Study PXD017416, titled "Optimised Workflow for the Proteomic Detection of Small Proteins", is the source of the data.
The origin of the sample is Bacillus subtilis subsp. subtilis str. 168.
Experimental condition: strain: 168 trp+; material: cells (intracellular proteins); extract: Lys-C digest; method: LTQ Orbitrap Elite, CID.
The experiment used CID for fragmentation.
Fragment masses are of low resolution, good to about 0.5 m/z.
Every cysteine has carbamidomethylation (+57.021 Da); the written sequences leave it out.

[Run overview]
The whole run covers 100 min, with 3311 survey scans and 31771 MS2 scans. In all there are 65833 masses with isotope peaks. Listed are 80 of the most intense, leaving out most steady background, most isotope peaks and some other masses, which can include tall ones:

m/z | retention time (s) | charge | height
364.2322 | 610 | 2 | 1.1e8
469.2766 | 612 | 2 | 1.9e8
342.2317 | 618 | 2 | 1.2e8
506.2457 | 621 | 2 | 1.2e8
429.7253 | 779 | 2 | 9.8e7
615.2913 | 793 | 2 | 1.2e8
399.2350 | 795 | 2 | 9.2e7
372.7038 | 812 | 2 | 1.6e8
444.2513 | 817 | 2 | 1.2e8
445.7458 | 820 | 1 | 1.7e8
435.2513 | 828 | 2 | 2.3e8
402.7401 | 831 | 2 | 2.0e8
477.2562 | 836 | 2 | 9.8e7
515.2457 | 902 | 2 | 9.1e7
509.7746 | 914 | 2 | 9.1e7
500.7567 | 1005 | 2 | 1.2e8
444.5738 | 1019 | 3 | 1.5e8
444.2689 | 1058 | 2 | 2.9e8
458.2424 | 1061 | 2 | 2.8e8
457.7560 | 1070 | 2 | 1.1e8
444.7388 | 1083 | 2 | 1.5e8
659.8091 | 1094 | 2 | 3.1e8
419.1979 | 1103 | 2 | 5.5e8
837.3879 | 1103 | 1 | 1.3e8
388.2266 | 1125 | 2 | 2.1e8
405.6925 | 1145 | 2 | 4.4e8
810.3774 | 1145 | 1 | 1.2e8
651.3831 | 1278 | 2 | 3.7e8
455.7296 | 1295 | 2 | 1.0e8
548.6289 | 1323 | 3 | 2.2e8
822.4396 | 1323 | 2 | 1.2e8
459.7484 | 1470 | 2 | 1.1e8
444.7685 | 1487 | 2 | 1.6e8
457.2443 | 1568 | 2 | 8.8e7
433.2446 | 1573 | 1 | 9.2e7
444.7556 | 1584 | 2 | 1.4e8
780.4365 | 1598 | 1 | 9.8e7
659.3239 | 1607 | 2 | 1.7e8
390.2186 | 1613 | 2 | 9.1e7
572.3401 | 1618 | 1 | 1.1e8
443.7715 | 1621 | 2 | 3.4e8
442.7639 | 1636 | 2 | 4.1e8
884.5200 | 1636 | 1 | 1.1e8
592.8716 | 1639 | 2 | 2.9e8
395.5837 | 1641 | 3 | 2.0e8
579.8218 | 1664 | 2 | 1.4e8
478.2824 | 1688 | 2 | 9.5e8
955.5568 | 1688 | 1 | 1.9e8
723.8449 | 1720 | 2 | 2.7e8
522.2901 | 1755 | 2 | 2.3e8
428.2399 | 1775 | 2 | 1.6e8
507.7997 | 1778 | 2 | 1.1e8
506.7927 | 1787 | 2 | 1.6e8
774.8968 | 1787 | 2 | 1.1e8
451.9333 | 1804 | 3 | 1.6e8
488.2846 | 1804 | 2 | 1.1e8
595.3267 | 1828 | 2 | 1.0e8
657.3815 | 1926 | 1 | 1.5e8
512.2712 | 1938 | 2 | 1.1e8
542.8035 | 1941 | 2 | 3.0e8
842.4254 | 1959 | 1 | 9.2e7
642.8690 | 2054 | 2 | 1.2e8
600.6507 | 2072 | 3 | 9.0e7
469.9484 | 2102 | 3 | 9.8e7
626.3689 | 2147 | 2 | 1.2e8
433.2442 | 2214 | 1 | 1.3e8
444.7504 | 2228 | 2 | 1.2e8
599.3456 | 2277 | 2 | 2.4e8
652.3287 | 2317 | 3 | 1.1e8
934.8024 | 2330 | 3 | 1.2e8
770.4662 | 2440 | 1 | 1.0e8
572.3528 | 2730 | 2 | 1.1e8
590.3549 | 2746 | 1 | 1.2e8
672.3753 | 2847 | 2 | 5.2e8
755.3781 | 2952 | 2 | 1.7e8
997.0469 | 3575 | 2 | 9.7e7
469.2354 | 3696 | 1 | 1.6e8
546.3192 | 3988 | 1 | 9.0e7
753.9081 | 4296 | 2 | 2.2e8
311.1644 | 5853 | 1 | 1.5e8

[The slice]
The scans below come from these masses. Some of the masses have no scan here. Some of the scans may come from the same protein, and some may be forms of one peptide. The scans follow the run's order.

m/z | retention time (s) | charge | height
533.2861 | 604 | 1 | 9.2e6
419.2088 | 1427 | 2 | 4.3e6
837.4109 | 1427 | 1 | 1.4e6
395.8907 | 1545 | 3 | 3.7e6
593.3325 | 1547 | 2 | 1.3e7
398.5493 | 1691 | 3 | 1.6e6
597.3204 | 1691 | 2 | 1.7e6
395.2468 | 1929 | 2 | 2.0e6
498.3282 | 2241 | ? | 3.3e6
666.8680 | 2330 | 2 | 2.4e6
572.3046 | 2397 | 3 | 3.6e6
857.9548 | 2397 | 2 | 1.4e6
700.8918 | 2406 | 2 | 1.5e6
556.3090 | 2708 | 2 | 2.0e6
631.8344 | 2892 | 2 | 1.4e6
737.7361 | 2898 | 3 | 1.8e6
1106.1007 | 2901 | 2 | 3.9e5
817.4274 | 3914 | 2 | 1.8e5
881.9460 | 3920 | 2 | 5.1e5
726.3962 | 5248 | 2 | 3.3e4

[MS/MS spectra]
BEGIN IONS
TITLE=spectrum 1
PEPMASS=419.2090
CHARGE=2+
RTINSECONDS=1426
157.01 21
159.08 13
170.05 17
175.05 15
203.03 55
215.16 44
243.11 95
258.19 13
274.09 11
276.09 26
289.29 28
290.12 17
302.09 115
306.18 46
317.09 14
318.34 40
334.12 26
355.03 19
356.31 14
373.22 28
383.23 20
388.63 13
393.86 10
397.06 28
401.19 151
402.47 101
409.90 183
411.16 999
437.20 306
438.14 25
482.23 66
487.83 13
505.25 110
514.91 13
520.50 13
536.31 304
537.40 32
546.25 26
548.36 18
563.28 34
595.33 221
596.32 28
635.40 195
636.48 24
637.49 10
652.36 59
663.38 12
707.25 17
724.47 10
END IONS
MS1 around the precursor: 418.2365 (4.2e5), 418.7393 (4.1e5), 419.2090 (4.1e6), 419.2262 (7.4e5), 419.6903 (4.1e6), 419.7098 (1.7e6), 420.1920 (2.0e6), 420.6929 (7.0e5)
Leading candidate: SDVVFDR 98%
Protein: Large ribosomal subunit protein uL18 (rplR, P46899)
Assigned peaks:
- 157.01: y1-H2O
- 203.03: b2
- 302.09: b3
- 318.34: y5(2+)
- 373.22: a4
- 383.23: b4-H2O
- 401.19: b4
- 409.90: precursor-H2O(2+)
- 411.16: precursor-NH3(2+)
- 437.20: y3
- 438.14: y3 iso1
- 536.31: y4
- 537.40: y4 iso1
- 635.40: y5
- 636.48: y5 iso1

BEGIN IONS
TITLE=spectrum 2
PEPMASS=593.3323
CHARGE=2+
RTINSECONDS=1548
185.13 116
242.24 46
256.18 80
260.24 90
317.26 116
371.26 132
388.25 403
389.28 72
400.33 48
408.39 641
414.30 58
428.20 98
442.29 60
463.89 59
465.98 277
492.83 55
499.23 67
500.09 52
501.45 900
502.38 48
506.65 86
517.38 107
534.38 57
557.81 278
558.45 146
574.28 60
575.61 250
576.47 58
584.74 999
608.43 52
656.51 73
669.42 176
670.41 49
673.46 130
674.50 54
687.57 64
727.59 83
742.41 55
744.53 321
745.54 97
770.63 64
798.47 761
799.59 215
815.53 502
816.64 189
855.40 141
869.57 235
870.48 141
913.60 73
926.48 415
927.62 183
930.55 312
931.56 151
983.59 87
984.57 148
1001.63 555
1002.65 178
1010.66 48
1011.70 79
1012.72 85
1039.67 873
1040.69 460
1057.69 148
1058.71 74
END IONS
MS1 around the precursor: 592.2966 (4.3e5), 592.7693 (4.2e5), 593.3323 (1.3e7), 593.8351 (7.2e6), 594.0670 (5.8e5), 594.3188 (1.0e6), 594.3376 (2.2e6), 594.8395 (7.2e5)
Leading candidate: ALADAAREAGLK 99%
Protein: Large ribosomal subunit protein uL18 (rplR, P46899)
Assigned peaks:
- 185.13: b2
- 242.24: y2-H2O
- 256.18: b3
- 260.24: y2
- 317.26: y3
- 371.26: b4
- 388.25: y4
- 389.28: y4 iso1
- 408.39: y8(2+)
- 414.30: a5
- 442.29: b5
- 465.98: y9(2+)
- 501.45: y10(2+)
- 517.38: y5
- 557.81: y11(2+)
- 584.74: precursor-H2O(2+)
- 656.51: y6-NH3
- 669.42: b7
- 670.41: b7 iso1
- 673.46: y6
- 674.50: y6 iso1
- 744.53: y7
- 745.54: y7 iso1
- 798.47: b8
- 799.59: b8 iso1
- 815.53: y8
- 816.64: y8 iso1
- 869.57: b9
- 870.48: b9 iso1
- 913.60: y9-NH3
- 926.48: b10
- 927.62: b10 iso1
- 930.55: y9
- 931.56: y9 iso1
- 983.59: y10-H2O
- 984.57: y10-NH3
- 1001.63: y10
- 1002.65: y10 iso1
- 1011.70: a11
- 1039.67: b11
- 1040.69: b11 iso1

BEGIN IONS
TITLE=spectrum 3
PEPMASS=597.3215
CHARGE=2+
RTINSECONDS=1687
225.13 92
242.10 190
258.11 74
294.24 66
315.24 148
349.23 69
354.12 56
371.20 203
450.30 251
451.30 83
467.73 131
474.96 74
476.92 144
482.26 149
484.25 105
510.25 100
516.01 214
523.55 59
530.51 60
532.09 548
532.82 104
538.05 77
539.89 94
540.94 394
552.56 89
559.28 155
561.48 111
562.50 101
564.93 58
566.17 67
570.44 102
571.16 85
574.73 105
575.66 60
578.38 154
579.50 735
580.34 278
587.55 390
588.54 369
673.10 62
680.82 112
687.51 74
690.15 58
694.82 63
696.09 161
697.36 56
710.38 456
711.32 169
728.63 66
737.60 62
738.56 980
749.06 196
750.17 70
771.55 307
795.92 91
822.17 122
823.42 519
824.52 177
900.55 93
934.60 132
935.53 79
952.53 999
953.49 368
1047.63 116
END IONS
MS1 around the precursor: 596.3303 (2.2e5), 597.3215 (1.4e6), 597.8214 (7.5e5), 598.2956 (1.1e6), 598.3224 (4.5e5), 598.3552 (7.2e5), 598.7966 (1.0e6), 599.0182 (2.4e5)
Leading candidate: IQELMERFK 99%
Protein: Succinate dehydrogenase flavoprotein subunit (sdhA, P08065)
Assigned peaks:
- 225.13: b2-NH3
- 242.10: b2
- 294.24: y2
- 354.12: b3-NH3
- 371.20: b3
- 450.30: y3
- 451.30: y3 iso1
- 476.92: y7(2+)
- 484.25: b4
- 540.94: y8(2+)
- 579.50: y4
- 580.34: y4 iso1
- 710.38: y5
- 711.32: y5 iso1
- 823.42: y6
- 824.52: y6 iso1
- 900.55: b7
- 952.53: y7
- 953.49: y7 iso1
- 1047.63: b8

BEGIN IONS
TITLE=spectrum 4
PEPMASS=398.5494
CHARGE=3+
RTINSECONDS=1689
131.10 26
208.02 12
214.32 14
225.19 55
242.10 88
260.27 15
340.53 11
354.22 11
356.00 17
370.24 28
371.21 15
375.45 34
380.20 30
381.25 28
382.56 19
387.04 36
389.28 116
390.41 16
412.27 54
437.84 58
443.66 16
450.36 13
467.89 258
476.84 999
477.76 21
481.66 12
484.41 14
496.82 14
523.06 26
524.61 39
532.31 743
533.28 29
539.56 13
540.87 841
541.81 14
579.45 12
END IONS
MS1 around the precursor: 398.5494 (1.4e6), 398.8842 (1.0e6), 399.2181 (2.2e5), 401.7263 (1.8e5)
Same neutral mass as scan 3, at another charge and at about the same time. The peaks in common include scan 3's b2, y7(2+) and y8(2+).
Leading candidate: IQELMERFK 99%
Protein: Succinate dehydrogenase flavoprotein subunit (sdhA, P08065)
Assigned peaks:
- 225.19: b2-NH3
- 242.10: b2
- 412.27: y6(2+)
- 467.89: y7-H2O(2+)
- 476.84: y7(2+)
- 524.61: b8(2+)
- 540.87: y8(2+)

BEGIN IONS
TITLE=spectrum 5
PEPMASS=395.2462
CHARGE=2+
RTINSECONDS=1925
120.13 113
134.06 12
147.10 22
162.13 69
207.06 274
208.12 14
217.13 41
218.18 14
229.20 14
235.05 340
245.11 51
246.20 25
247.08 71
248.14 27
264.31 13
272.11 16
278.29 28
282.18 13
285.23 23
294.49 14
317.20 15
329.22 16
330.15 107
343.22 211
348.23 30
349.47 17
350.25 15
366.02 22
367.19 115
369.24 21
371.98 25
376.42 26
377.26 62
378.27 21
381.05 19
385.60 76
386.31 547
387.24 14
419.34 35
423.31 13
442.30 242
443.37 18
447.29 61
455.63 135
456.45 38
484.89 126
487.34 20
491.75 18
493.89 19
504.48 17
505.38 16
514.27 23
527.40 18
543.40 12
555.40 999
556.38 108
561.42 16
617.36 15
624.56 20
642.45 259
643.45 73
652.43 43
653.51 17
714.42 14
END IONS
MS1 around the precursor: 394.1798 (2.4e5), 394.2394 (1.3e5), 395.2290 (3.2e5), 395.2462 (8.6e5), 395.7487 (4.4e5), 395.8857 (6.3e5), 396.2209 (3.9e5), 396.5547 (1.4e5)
Leading candidate: FSIVPVK 99%
Protein: Succinate dehydrogenase flavoprotein subunit (sdhA, P08065)
Assigned peaks:
- 147.10: y1
- 207.06: a2
- 217.13: b2-H2O
- 235.05: b2
- 246.20: y2
- 278.29: y5(2+)
- 330.15: b3-H2O
- 343.22: y3
- 348.23: b3
- 386.31: precursor-H2O(2+)
- 419.34: a4
- 442.30: y4
- 443.37: y4 iso1
- 447.29: b4
- 555.40: y5
- 556.38: y5 iso1
- 642.45: y6
- 643.45: b6

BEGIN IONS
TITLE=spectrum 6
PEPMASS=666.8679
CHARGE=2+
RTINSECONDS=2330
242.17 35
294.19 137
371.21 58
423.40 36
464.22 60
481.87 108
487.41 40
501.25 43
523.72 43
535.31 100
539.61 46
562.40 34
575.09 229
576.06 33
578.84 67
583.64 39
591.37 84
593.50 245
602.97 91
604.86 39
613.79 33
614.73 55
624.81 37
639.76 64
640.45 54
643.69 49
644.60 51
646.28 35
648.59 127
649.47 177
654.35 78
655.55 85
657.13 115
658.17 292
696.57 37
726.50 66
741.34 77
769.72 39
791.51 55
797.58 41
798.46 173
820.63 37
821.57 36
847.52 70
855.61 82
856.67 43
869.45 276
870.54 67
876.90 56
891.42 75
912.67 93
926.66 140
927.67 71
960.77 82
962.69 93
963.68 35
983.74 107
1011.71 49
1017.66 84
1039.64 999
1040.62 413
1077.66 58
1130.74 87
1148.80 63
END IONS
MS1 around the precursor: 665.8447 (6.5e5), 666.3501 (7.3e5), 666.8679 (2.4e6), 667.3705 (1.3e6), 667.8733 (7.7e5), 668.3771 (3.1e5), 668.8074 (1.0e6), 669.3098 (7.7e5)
Against scan 2, the neutral mass is about 147.07 Da heavier. Shared peaks include that scan's b4, b8, b9, b10 and b11. Shifted by that mass, divided by the ion's charge: scan 2's y4 to 535.31 (y5 here), y6 to 820.63 (y7 here), y8 to 962.69 (y9 here), y8(2+) to 481.87 (y9(2+) here), y9 to 1077.66 (y10 here).
Leading candidate: ALADAAREAGLKF 99%
Protein: Large ribosomal subunit protein uL18 (rplR, P46899)
Assigned peaks:
- 294.19: y2
- 371.21: b4
- 481.87: y9(2+)
- 535.31: y5
- 575.09: y11(2+)
- 658.17: precursor-H2O(2+)
- 798.46: b8
- 820.63: y7
- 869.45: b9
- 870.54: b9 iso1
- 926.66: b10
- 927.67: b10 iso1
- 962.69: y9
- 963.68: y9 iso1
- 1039.64: b11
- 1040.62: b11 iso1
- 1077.66: y10
- 1148.80: y11

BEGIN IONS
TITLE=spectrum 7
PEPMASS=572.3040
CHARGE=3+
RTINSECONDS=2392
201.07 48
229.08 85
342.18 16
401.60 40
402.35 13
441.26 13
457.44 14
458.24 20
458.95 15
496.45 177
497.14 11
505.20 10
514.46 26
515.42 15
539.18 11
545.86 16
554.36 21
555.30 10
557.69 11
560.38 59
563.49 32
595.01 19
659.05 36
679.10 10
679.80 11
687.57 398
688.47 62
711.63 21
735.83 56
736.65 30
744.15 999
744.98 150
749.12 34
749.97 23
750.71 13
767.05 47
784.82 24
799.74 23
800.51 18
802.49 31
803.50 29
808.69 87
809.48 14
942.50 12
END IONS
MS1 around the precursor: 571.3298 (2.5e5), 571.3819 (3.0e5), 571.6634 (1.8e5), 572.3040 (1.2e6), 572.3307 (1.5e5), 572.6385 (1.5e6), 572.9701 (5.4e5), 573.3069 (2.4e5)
Leading candidate: VEIGQCLIPELCRK 99%
Protein: SPbeta prophage-derived uncharacterized HTH-type transcriptional regulator YopS (yopS, O34766)
Assigned peaks:
- 201.07: a2
- 229.08: b2
- 496.45: y12(3+)
- 659.05: y10(2+)
- 687.57: y11(2+)
- 744.15: y12(2+)
- 784.82: b13(2+)
- 802.49: y6
- 808.69: y13(2+)

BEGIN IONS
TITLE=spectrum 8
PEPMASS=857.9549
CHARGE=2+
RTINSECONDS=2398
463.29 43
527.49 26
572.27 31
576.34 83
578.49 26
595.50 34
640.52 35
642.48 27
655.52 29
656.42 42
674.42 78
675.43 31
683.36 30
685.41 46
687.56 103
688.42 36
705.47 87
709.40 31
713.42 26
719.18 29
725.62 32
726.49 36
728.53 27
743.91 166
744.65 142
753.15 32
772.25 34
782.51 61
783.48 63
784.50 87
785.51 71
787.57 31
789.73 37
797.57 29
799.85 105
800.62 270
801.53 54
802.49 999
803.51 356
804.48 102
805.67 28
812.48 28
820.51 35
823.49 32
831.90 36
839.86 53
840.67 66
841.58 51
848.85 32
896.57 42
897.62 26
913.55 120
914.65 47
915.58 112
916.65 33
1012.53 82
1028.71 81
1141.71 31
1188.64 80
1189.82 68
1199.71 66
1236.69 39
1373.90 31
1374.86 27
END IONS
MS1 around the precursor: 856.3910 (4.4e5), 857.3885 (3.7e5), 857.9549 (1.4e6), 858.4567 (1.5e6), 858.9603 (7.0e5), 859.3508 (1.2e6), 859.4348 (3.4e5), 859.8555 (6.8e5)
Leading candidate: VEIGQCLIPELCRK 99%
Protein: SPbeta prophage-derived uncharacterized HTH-type transcriptional regulator YopS (yopS, O34766)
Assigned peaks:
- 463.29: y3
- 527.49: b5
- 576.34: y4
- 687.56: y11(2+) or b6
- 705.47: y5
- 743.91: y12(2+)
- 782.51: b7-H2O
- 783.48: b7-NH3
- 784.50: y6-H2O
- 802.49: y6
- 803.51: y6 iso1
- 896.57: b8-NH3
- 913.55: b8
- 914.65: b8 iso1
- 915.58: y7
- 916.65: y7 iso1
- 1028.71: y8
- 1188.64: y9
- 1189.82: y9 iso1
- 1373.90: y11
- 1374.86: y11 iso1

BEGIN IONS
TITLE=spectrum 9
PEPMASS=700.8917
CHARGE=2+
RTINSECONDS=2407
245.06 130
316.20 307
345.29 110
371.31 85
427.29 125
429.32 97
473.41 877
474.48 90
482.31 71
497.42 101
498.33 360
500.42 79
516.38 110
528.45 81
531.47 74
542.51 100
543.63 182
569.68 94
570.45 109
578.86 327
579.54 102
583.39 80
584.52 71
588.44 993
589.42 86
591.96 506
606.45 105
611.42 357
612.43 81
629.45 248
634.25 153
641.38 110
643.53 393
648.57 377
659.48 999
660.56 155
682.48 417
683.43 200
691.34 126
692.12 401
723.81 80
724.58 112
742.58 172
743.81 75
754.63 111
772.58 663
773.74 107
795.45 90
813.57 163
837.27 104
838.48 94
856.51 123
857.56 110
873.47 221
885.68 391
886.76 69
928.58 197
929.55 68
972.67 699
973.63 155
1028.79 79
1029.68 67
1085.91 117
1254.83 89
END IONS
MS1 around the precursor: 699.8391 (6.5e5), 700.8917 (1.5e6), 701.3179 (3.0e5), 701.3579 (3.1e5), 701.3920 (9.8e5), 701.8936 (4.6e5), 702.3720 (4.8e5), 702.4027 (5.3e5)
Leading candidate: DEALSLIAN[Deamidated]GLRK 99%
Protein: Gamma-glutamyl phosphate reductase (proA, P39821)
Assigned peaks:
- 245.06: b2
- 316.20: b3
- 429.32: b4
- 473.41: y4
- 474.48: y4 iso1
- 498.33: b5-H2O
- 516.38: b5
- 543.63: y10(2+)
- 570.45: y5-H2O
- 578.86: y11(2+)
- 588.44: y5
- 589.42: y5 iso1
- 611.42: b6-H2O
- 612.43: b6-H2O iso1
- 629.45: b6
- 643.53: y12(2+)
- 659.48: y6
- 660.56: y6 iso1
- 692.12: precursor-H2O(2+)
- 724.58: b7-H2O
- 742.58: b7
- 772.58: y7
- 773.74: y7 iso1
- 795.45: b8-H2O
- 813.57: b8
- 885.68: y8
- 886.76: y8 iso1
- 928.58: b9
- 929.55: b9 iso1
- 972.67: y9
- 973.63: y9 iso1
- 1085.91: y10
- 1254.83: b12

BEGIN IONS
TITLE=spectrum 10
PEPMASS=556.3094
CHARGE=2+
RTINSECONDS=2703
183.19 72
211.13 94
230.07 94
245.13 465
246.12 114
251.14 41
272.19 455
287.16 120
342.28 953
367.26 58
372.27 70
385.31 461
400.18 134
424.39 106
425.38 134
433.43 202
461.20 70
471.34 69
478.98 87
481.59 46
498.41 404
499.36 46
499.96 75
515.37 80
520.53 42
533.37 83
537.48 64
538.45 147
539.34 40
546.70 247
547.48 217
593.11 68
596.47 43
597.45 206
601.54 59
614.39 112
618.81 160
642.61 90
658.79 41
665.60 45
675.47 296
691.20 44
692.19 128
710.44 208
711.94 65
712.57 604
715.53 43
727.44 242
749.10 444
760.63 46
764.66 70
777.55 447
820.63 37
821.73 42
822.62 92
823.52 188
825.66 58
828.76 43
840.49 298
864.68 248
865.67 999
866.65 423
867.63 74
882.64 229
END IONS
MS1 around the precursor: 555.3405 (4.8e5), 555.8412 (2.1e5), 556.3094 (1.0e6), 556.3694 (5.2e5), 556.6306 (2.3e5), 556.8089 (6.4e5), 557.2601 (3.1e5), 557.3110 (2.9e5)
Leading candidate: NDGLDVLIPR 99%
Protein: Gamma-glutamyl phosphate reductase (proA, P39821)
Assigned peaks:
- 230.07: b2
- 272.19: y2
- 287.16: b3
- 367.26: y3-H2O
- 372.27: a4
- 385.31: y3
- 400.18: b4
- 498.41: y4
- 515.37: b5
- 597.45: y5
- 614.39: b6
- 710.44: b7-NH3
- 712.57: y6
- 727.44: b7
- 823.52: b8-NH3
- 825.66: y7
- 840.49: b8
- 882.64: y8

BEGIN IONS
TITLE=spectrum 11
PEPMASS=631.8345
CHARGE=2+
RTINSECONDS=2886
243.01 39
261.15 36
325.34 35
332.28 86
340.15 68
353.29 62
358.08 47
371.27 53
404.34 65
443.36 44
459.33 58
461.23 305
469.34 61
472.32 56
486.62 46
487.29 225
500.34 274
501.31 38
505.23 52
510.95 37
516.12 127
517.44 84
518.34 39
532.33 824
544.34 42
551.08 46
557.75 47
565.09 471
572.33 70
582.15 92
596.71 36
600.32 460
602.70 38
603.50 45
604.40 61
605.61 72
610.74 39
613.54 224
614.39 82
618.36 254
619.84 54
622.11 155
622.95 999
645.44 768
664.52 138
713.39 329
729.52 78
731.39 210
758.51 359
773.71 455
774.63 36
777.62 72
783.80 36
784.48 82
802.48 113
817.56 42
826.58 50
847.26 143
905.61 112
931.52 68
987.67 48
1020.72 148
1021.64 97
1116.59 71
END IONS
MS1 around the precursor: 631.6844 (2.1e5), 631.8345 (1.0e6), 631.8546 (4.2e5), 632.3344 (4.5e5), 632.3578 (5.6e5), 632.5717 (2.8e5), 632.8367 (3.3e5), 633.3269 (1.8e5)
Leading candidate: ELDFLLAENAK 99%
Protein: Gamma-glutamyl phosphate reductase (proA, P39821)
Assigned peaks:
- 332.28: y3
- 340.15: b3-H2O
- 358.08: b3
- 443.36: y4-H2O
- 461.23: y4
- 487.29: b4-H2O
- 505.23: b4
- 510.95: y9(2+)
- 532.33: y5
- 600.32: b5-H2O
- 618.36: b5
- 622.95: precursor-H2O(2+)
- 645.44: y6
- 713.39: b6-H2O
- 731.39: b6
- 758.51: y7
- 784.48: b7-H2O
- 802.48: b7
- 905.61: y8
- 931.52: b8
- 1020.72: y9
- 1021.64: y9 iso1
- 1116.59: b10

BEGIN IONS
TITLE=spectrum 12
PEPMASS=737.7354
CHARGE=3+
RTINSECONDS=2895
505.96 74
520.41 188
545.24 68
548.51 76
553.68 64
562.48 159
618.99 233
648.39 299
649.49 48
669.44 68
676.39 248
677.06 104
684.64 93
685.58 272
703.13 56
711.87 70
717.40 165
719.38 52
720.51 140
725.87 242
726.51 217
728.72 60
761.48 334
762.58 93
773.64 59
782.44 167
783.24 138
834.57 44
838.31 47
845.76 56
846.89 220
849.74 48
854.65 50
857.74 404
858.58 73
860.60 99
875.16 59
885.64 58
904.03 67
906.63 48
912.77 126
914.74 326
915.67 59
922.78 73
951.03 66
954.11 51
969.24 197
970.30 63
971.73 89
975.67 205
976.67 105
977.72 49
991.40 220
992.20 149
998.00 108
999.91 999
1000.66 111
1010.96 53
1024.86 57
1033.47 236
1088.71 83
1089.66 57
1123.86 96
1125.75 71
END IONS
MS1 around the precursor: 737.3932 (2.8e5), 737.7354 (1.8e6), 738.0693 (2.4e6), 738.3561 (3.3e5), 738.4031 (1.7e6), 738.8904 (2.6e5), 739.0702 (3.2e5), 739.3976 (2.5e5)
Leading candidate: NVGLNPTRTGIIDVLQNMGAK 99%
Protein: 3-phosphoshikimate 1-carboxyvinyltransferase (aroA, P20691)
Assigned peaks:
- 520.41: y5
- 562.48: b11(2+)
- 618.99: b12(2+)
- 648.39: y6
- 649.49: y6 iso1
- 676.39: b13(2+)
- 725.87: b14(2+)
- 761.48: y7
- 762.58: y7 iso1
- 782.44: b15(2+)
- 834.57: b8-H2O
- 846.89: b16(2+)
- 857.74: y16(2+)
- 860.60: y8
- 914.74: y17(2+)
- 969.24: b18(2+)
- 975.67: y9
- 976.67: y9 iso1
- 998.00: b19(2+)
- 999.91: y19(2+)
- 1033.47: b20(2+)
- 1088.71: y10
- 1089.66: y10 iso1
- 1123.86: b11

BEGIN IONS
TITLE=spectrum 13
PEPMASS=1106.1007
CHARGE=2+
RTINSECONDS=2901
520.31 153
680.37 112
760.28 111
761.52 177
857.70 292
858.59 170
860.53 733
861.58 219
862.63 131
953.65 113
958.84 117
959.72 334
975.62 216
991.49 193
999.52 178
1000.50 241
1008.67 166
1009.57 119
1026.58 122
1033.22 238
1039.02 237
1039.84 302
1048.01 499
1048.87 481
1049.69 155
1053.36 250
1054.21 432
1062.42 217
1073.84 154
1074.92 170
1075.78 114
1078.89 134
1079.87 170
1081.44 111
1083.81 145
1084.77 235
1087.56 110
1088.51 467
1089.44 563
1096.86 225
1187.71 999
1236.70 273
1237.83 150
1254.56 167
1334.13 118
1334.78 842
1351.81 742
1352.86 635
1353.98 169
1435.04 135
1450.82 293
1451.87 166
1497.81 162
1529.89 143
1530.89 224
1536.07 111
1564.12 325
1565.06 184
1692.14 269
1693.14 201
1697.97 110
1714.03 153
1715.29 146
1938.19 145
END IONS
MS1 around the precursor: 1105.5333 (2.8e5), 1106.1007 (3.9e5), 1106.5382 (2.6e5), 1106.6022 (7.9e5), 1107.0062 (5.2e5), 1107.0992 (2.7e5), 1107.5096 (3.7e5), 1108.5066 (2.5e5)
Same neutral mass as scan 12, in a different charge state and at about the same time. The peaks in common include that scan's b20(2+), y5, y7, y8, y9, y10, y16(2+) and y19(2+).
Leading candidate: NVGLNPTRTGIIDVLQNMGAK 99%
Protein: 3-phosphoshikimate 1-carboxyvinyltransferase (aroA, P20691)
Assigned peaks:
- 520.31: y5
- 680.37: y13(2+)
- 761.52: y7
- 857.70: y16(2+)
- 860.53: y8
- 861.58: y8 iso1
- 953.65: b9
- 975.62: y9
- 999.52: y19(2+)
- 1033.22: b20(2+)
- 1088.51: y10
- 1236.70: b12
- 1237.83: b12 iso1
- 1334.78: b13-NH3
- 1351.81: b13
- 1352.86: b13 iso1
- 1450.82: b14
- 1451.87: b14 iso1
- 1497.81: y14-H2O
- 1564.12: b15
- 1565.06: b15 iso1
- 1692.14: b16
- 1693.14: b16 iso1
- 1714.03: y16

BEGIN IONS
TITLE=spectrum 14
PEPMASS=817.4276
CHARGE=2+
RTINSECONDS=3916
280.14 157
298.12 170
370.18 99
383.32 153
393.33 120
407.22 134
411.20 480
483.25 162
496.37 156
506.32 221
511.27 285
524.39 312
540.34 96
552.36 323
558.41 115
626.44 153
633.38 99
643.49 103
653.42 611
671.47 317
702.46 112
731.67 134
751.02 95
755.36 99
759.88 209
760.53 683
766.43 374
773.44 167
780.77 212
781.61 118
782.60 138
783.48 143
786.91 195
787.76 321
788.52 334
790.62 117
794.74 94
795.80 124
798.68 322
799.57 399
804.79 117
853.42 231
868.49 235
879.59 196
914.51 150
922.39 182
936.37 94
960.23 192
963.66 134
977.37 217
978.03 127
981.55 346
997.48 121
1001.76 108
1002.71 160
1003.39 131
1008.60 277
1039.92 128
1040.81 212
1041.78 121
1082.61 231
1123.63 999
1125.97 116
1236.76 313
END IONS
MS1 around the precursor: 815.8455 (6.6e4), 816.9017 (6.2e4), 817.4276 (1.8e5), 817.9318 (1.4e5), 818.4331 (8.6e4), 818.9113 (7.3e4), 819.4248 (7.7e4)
Leading candidate: GGPWLDELITYIEK 99%
Protein: Cystathionine beta-lyase PatB (patB, Q08432)
Assigned peaks:
- 370.18: a4
- 483.25: a5
- 511.27: b5
- 552.36: y4
- 626.44: b6
- 653.42: y5
- 755.36: b7
- 760.53: y12(2+)
- 766.43: y6
- 868.49: b8
- 879.59: y7
- 981.55: b9
- 1008.60: y8
- 1082.61: b10
- 1123.63: y9
- 1236.76: y10

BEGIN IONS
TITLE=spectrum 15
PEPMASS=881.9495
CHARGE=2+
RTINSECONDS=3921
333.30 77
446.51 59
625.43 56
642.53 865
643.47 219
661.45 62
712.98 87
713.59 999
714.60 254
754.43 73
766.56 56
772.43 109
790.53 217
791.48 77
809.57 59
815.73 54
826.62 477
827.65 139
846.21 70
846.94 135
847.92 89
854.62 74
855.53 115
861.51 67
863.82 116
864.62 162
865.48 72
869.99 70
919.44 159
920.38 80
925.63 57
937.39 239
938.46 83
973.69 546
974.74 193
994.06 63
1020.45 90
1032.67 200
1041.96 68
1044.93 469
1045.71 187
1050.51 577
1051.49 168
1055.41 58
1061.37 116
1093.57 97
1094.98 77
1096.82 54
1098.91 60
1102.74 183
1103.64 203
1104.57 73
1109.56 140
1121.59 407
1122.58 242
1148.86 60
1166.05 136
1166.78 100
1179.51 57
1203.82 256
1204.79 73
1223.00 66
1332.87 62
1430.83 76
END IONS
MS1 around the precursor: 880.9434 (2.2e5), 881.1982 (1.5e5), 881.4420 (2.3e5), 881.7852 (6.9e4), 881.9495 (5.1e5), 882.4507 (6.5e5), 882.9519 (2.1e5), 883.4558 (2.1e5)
Leading candidate: EDWETEFLAPVLSVK 99%
Protein: Gamma-glutamyl phosphate reductase (proA, P39821)
Assigned peaks:
- 333.30: y3
- 446.51: y4
- 625.43: y6-NH3
- 642.53: y6
- 643.47: y6 iso1
- 661.45: b5
- 713.59: y7
- 714.60: y7 iso1
- 772.43: b6-H2O
- 790.53: b6
- 791.48: b6 iso1
- 809.57: y8-NH3
- 826.62: y8
- 827.65: y8 iso1
- 919.44: b7-H2O
- 920.38: b7-H2O iso1
- 937.39: b7
- 938.46: b7 iso1
- 973.69: y9
- 974.74: y9 iso1
- 1050.51: b8
- 1051.49: b8 iso1
- 1093.57: a9
- 1102.74: y10
- 1103.64: b9-H2O
- 1121.59: b9
- 1122.58: b9 iso1
- 1203.82: y11
- 1204.79: y11 iso1
- 1332.87: y12
- 1430.83: b12

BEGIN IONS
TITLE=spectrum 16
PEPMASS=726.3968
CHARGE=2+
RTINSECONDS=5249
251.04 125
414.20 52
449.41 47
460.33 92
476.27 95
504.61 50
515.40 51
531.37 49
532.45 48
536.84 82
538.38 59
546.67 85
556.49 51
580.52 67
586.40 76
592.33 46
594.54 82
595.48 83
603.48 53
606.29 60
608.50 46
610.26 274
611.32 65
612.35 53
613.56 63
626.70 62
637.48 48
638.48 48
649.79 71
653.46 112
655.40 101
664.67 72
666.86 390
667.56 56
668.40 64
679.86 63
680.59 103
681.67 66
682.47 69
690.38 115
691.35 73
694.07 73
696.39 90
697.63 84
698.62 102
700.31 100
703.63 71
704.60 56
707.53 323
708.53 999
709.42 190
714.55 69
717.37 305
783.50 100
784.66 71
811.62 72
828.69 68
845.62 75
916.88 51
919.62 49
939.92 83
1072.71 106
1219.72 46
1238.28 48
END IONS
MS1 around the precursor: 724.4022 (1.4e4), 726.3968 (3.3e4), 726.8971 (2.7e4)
Leading candidate: no peptide assigned

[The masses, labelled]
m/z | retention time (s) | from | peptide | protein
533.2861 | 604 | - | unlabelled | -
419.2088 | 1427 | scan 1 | SDVVFDR | rplR
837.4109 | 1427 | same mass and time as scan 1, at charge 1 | SDVVFDR | rplR
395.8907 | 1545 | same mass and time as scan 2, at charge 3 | ALADAAREAGLK | rplR
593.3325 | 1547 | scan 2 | ALADAAREAGLK | rplR
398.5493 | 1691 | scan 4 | IQELMERFK | sdhA
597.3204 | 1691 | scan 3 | IQELMERFK | sdhA
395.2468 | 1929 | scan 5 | FSIVPVK | sdhA
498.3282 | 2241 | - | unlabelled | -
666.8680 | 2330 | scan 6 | ALADAAREAGLKF | rplR
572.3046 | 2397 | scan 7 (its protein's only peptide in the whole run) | VEIGQCLIPELCRK | yopS (rests on one peptide)
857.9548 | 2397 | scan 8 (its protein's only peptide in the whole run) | VEIGQCLIPELCRK | yopS (rests on one peptide)
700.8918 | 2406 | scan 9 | DEALSLIAN[Deamidated]GLRK | proA
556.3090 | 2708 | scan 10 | NDGLDVLIPR | proA
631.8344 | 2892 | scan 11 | ELDFLLAENAK | proA
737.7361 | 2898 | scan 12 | NVGLNPTRTGIIDVLQNMGAK | aroA
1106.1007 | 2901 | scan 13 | NVGLNPTRTGIIDVLQNMGAK | aroA
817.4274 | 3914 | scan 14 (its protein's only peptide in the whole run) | GGPWLDELITYIEK | patB (rests on one peptide)
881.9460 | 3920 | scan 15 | EDWETEFLAPVLSVK | proA
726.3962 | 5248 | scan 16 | unlabelled | -

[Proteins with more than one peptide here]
- Scans 1, 2 and 6: 3 peptides of Large ribosomal subunit protein uL18 (rplR, P46899). These scans cover residues 91-97 and 108-120 of its 120 residues.
- Scans 3, 4 and 5: 2 peptides of Succinate dehydrogenase flavoprotein subunit (sdhA, P08065). These scans cover residues 32-38 and 479-487 of its 586 residues.
- Scans 9, 10, 11 and 15: 4 peptides of Gamma-glutamyl phosphate reductase (proA, P39821). These scans cover residues 27-50, 193-202 and 305-319 of its 415 residues.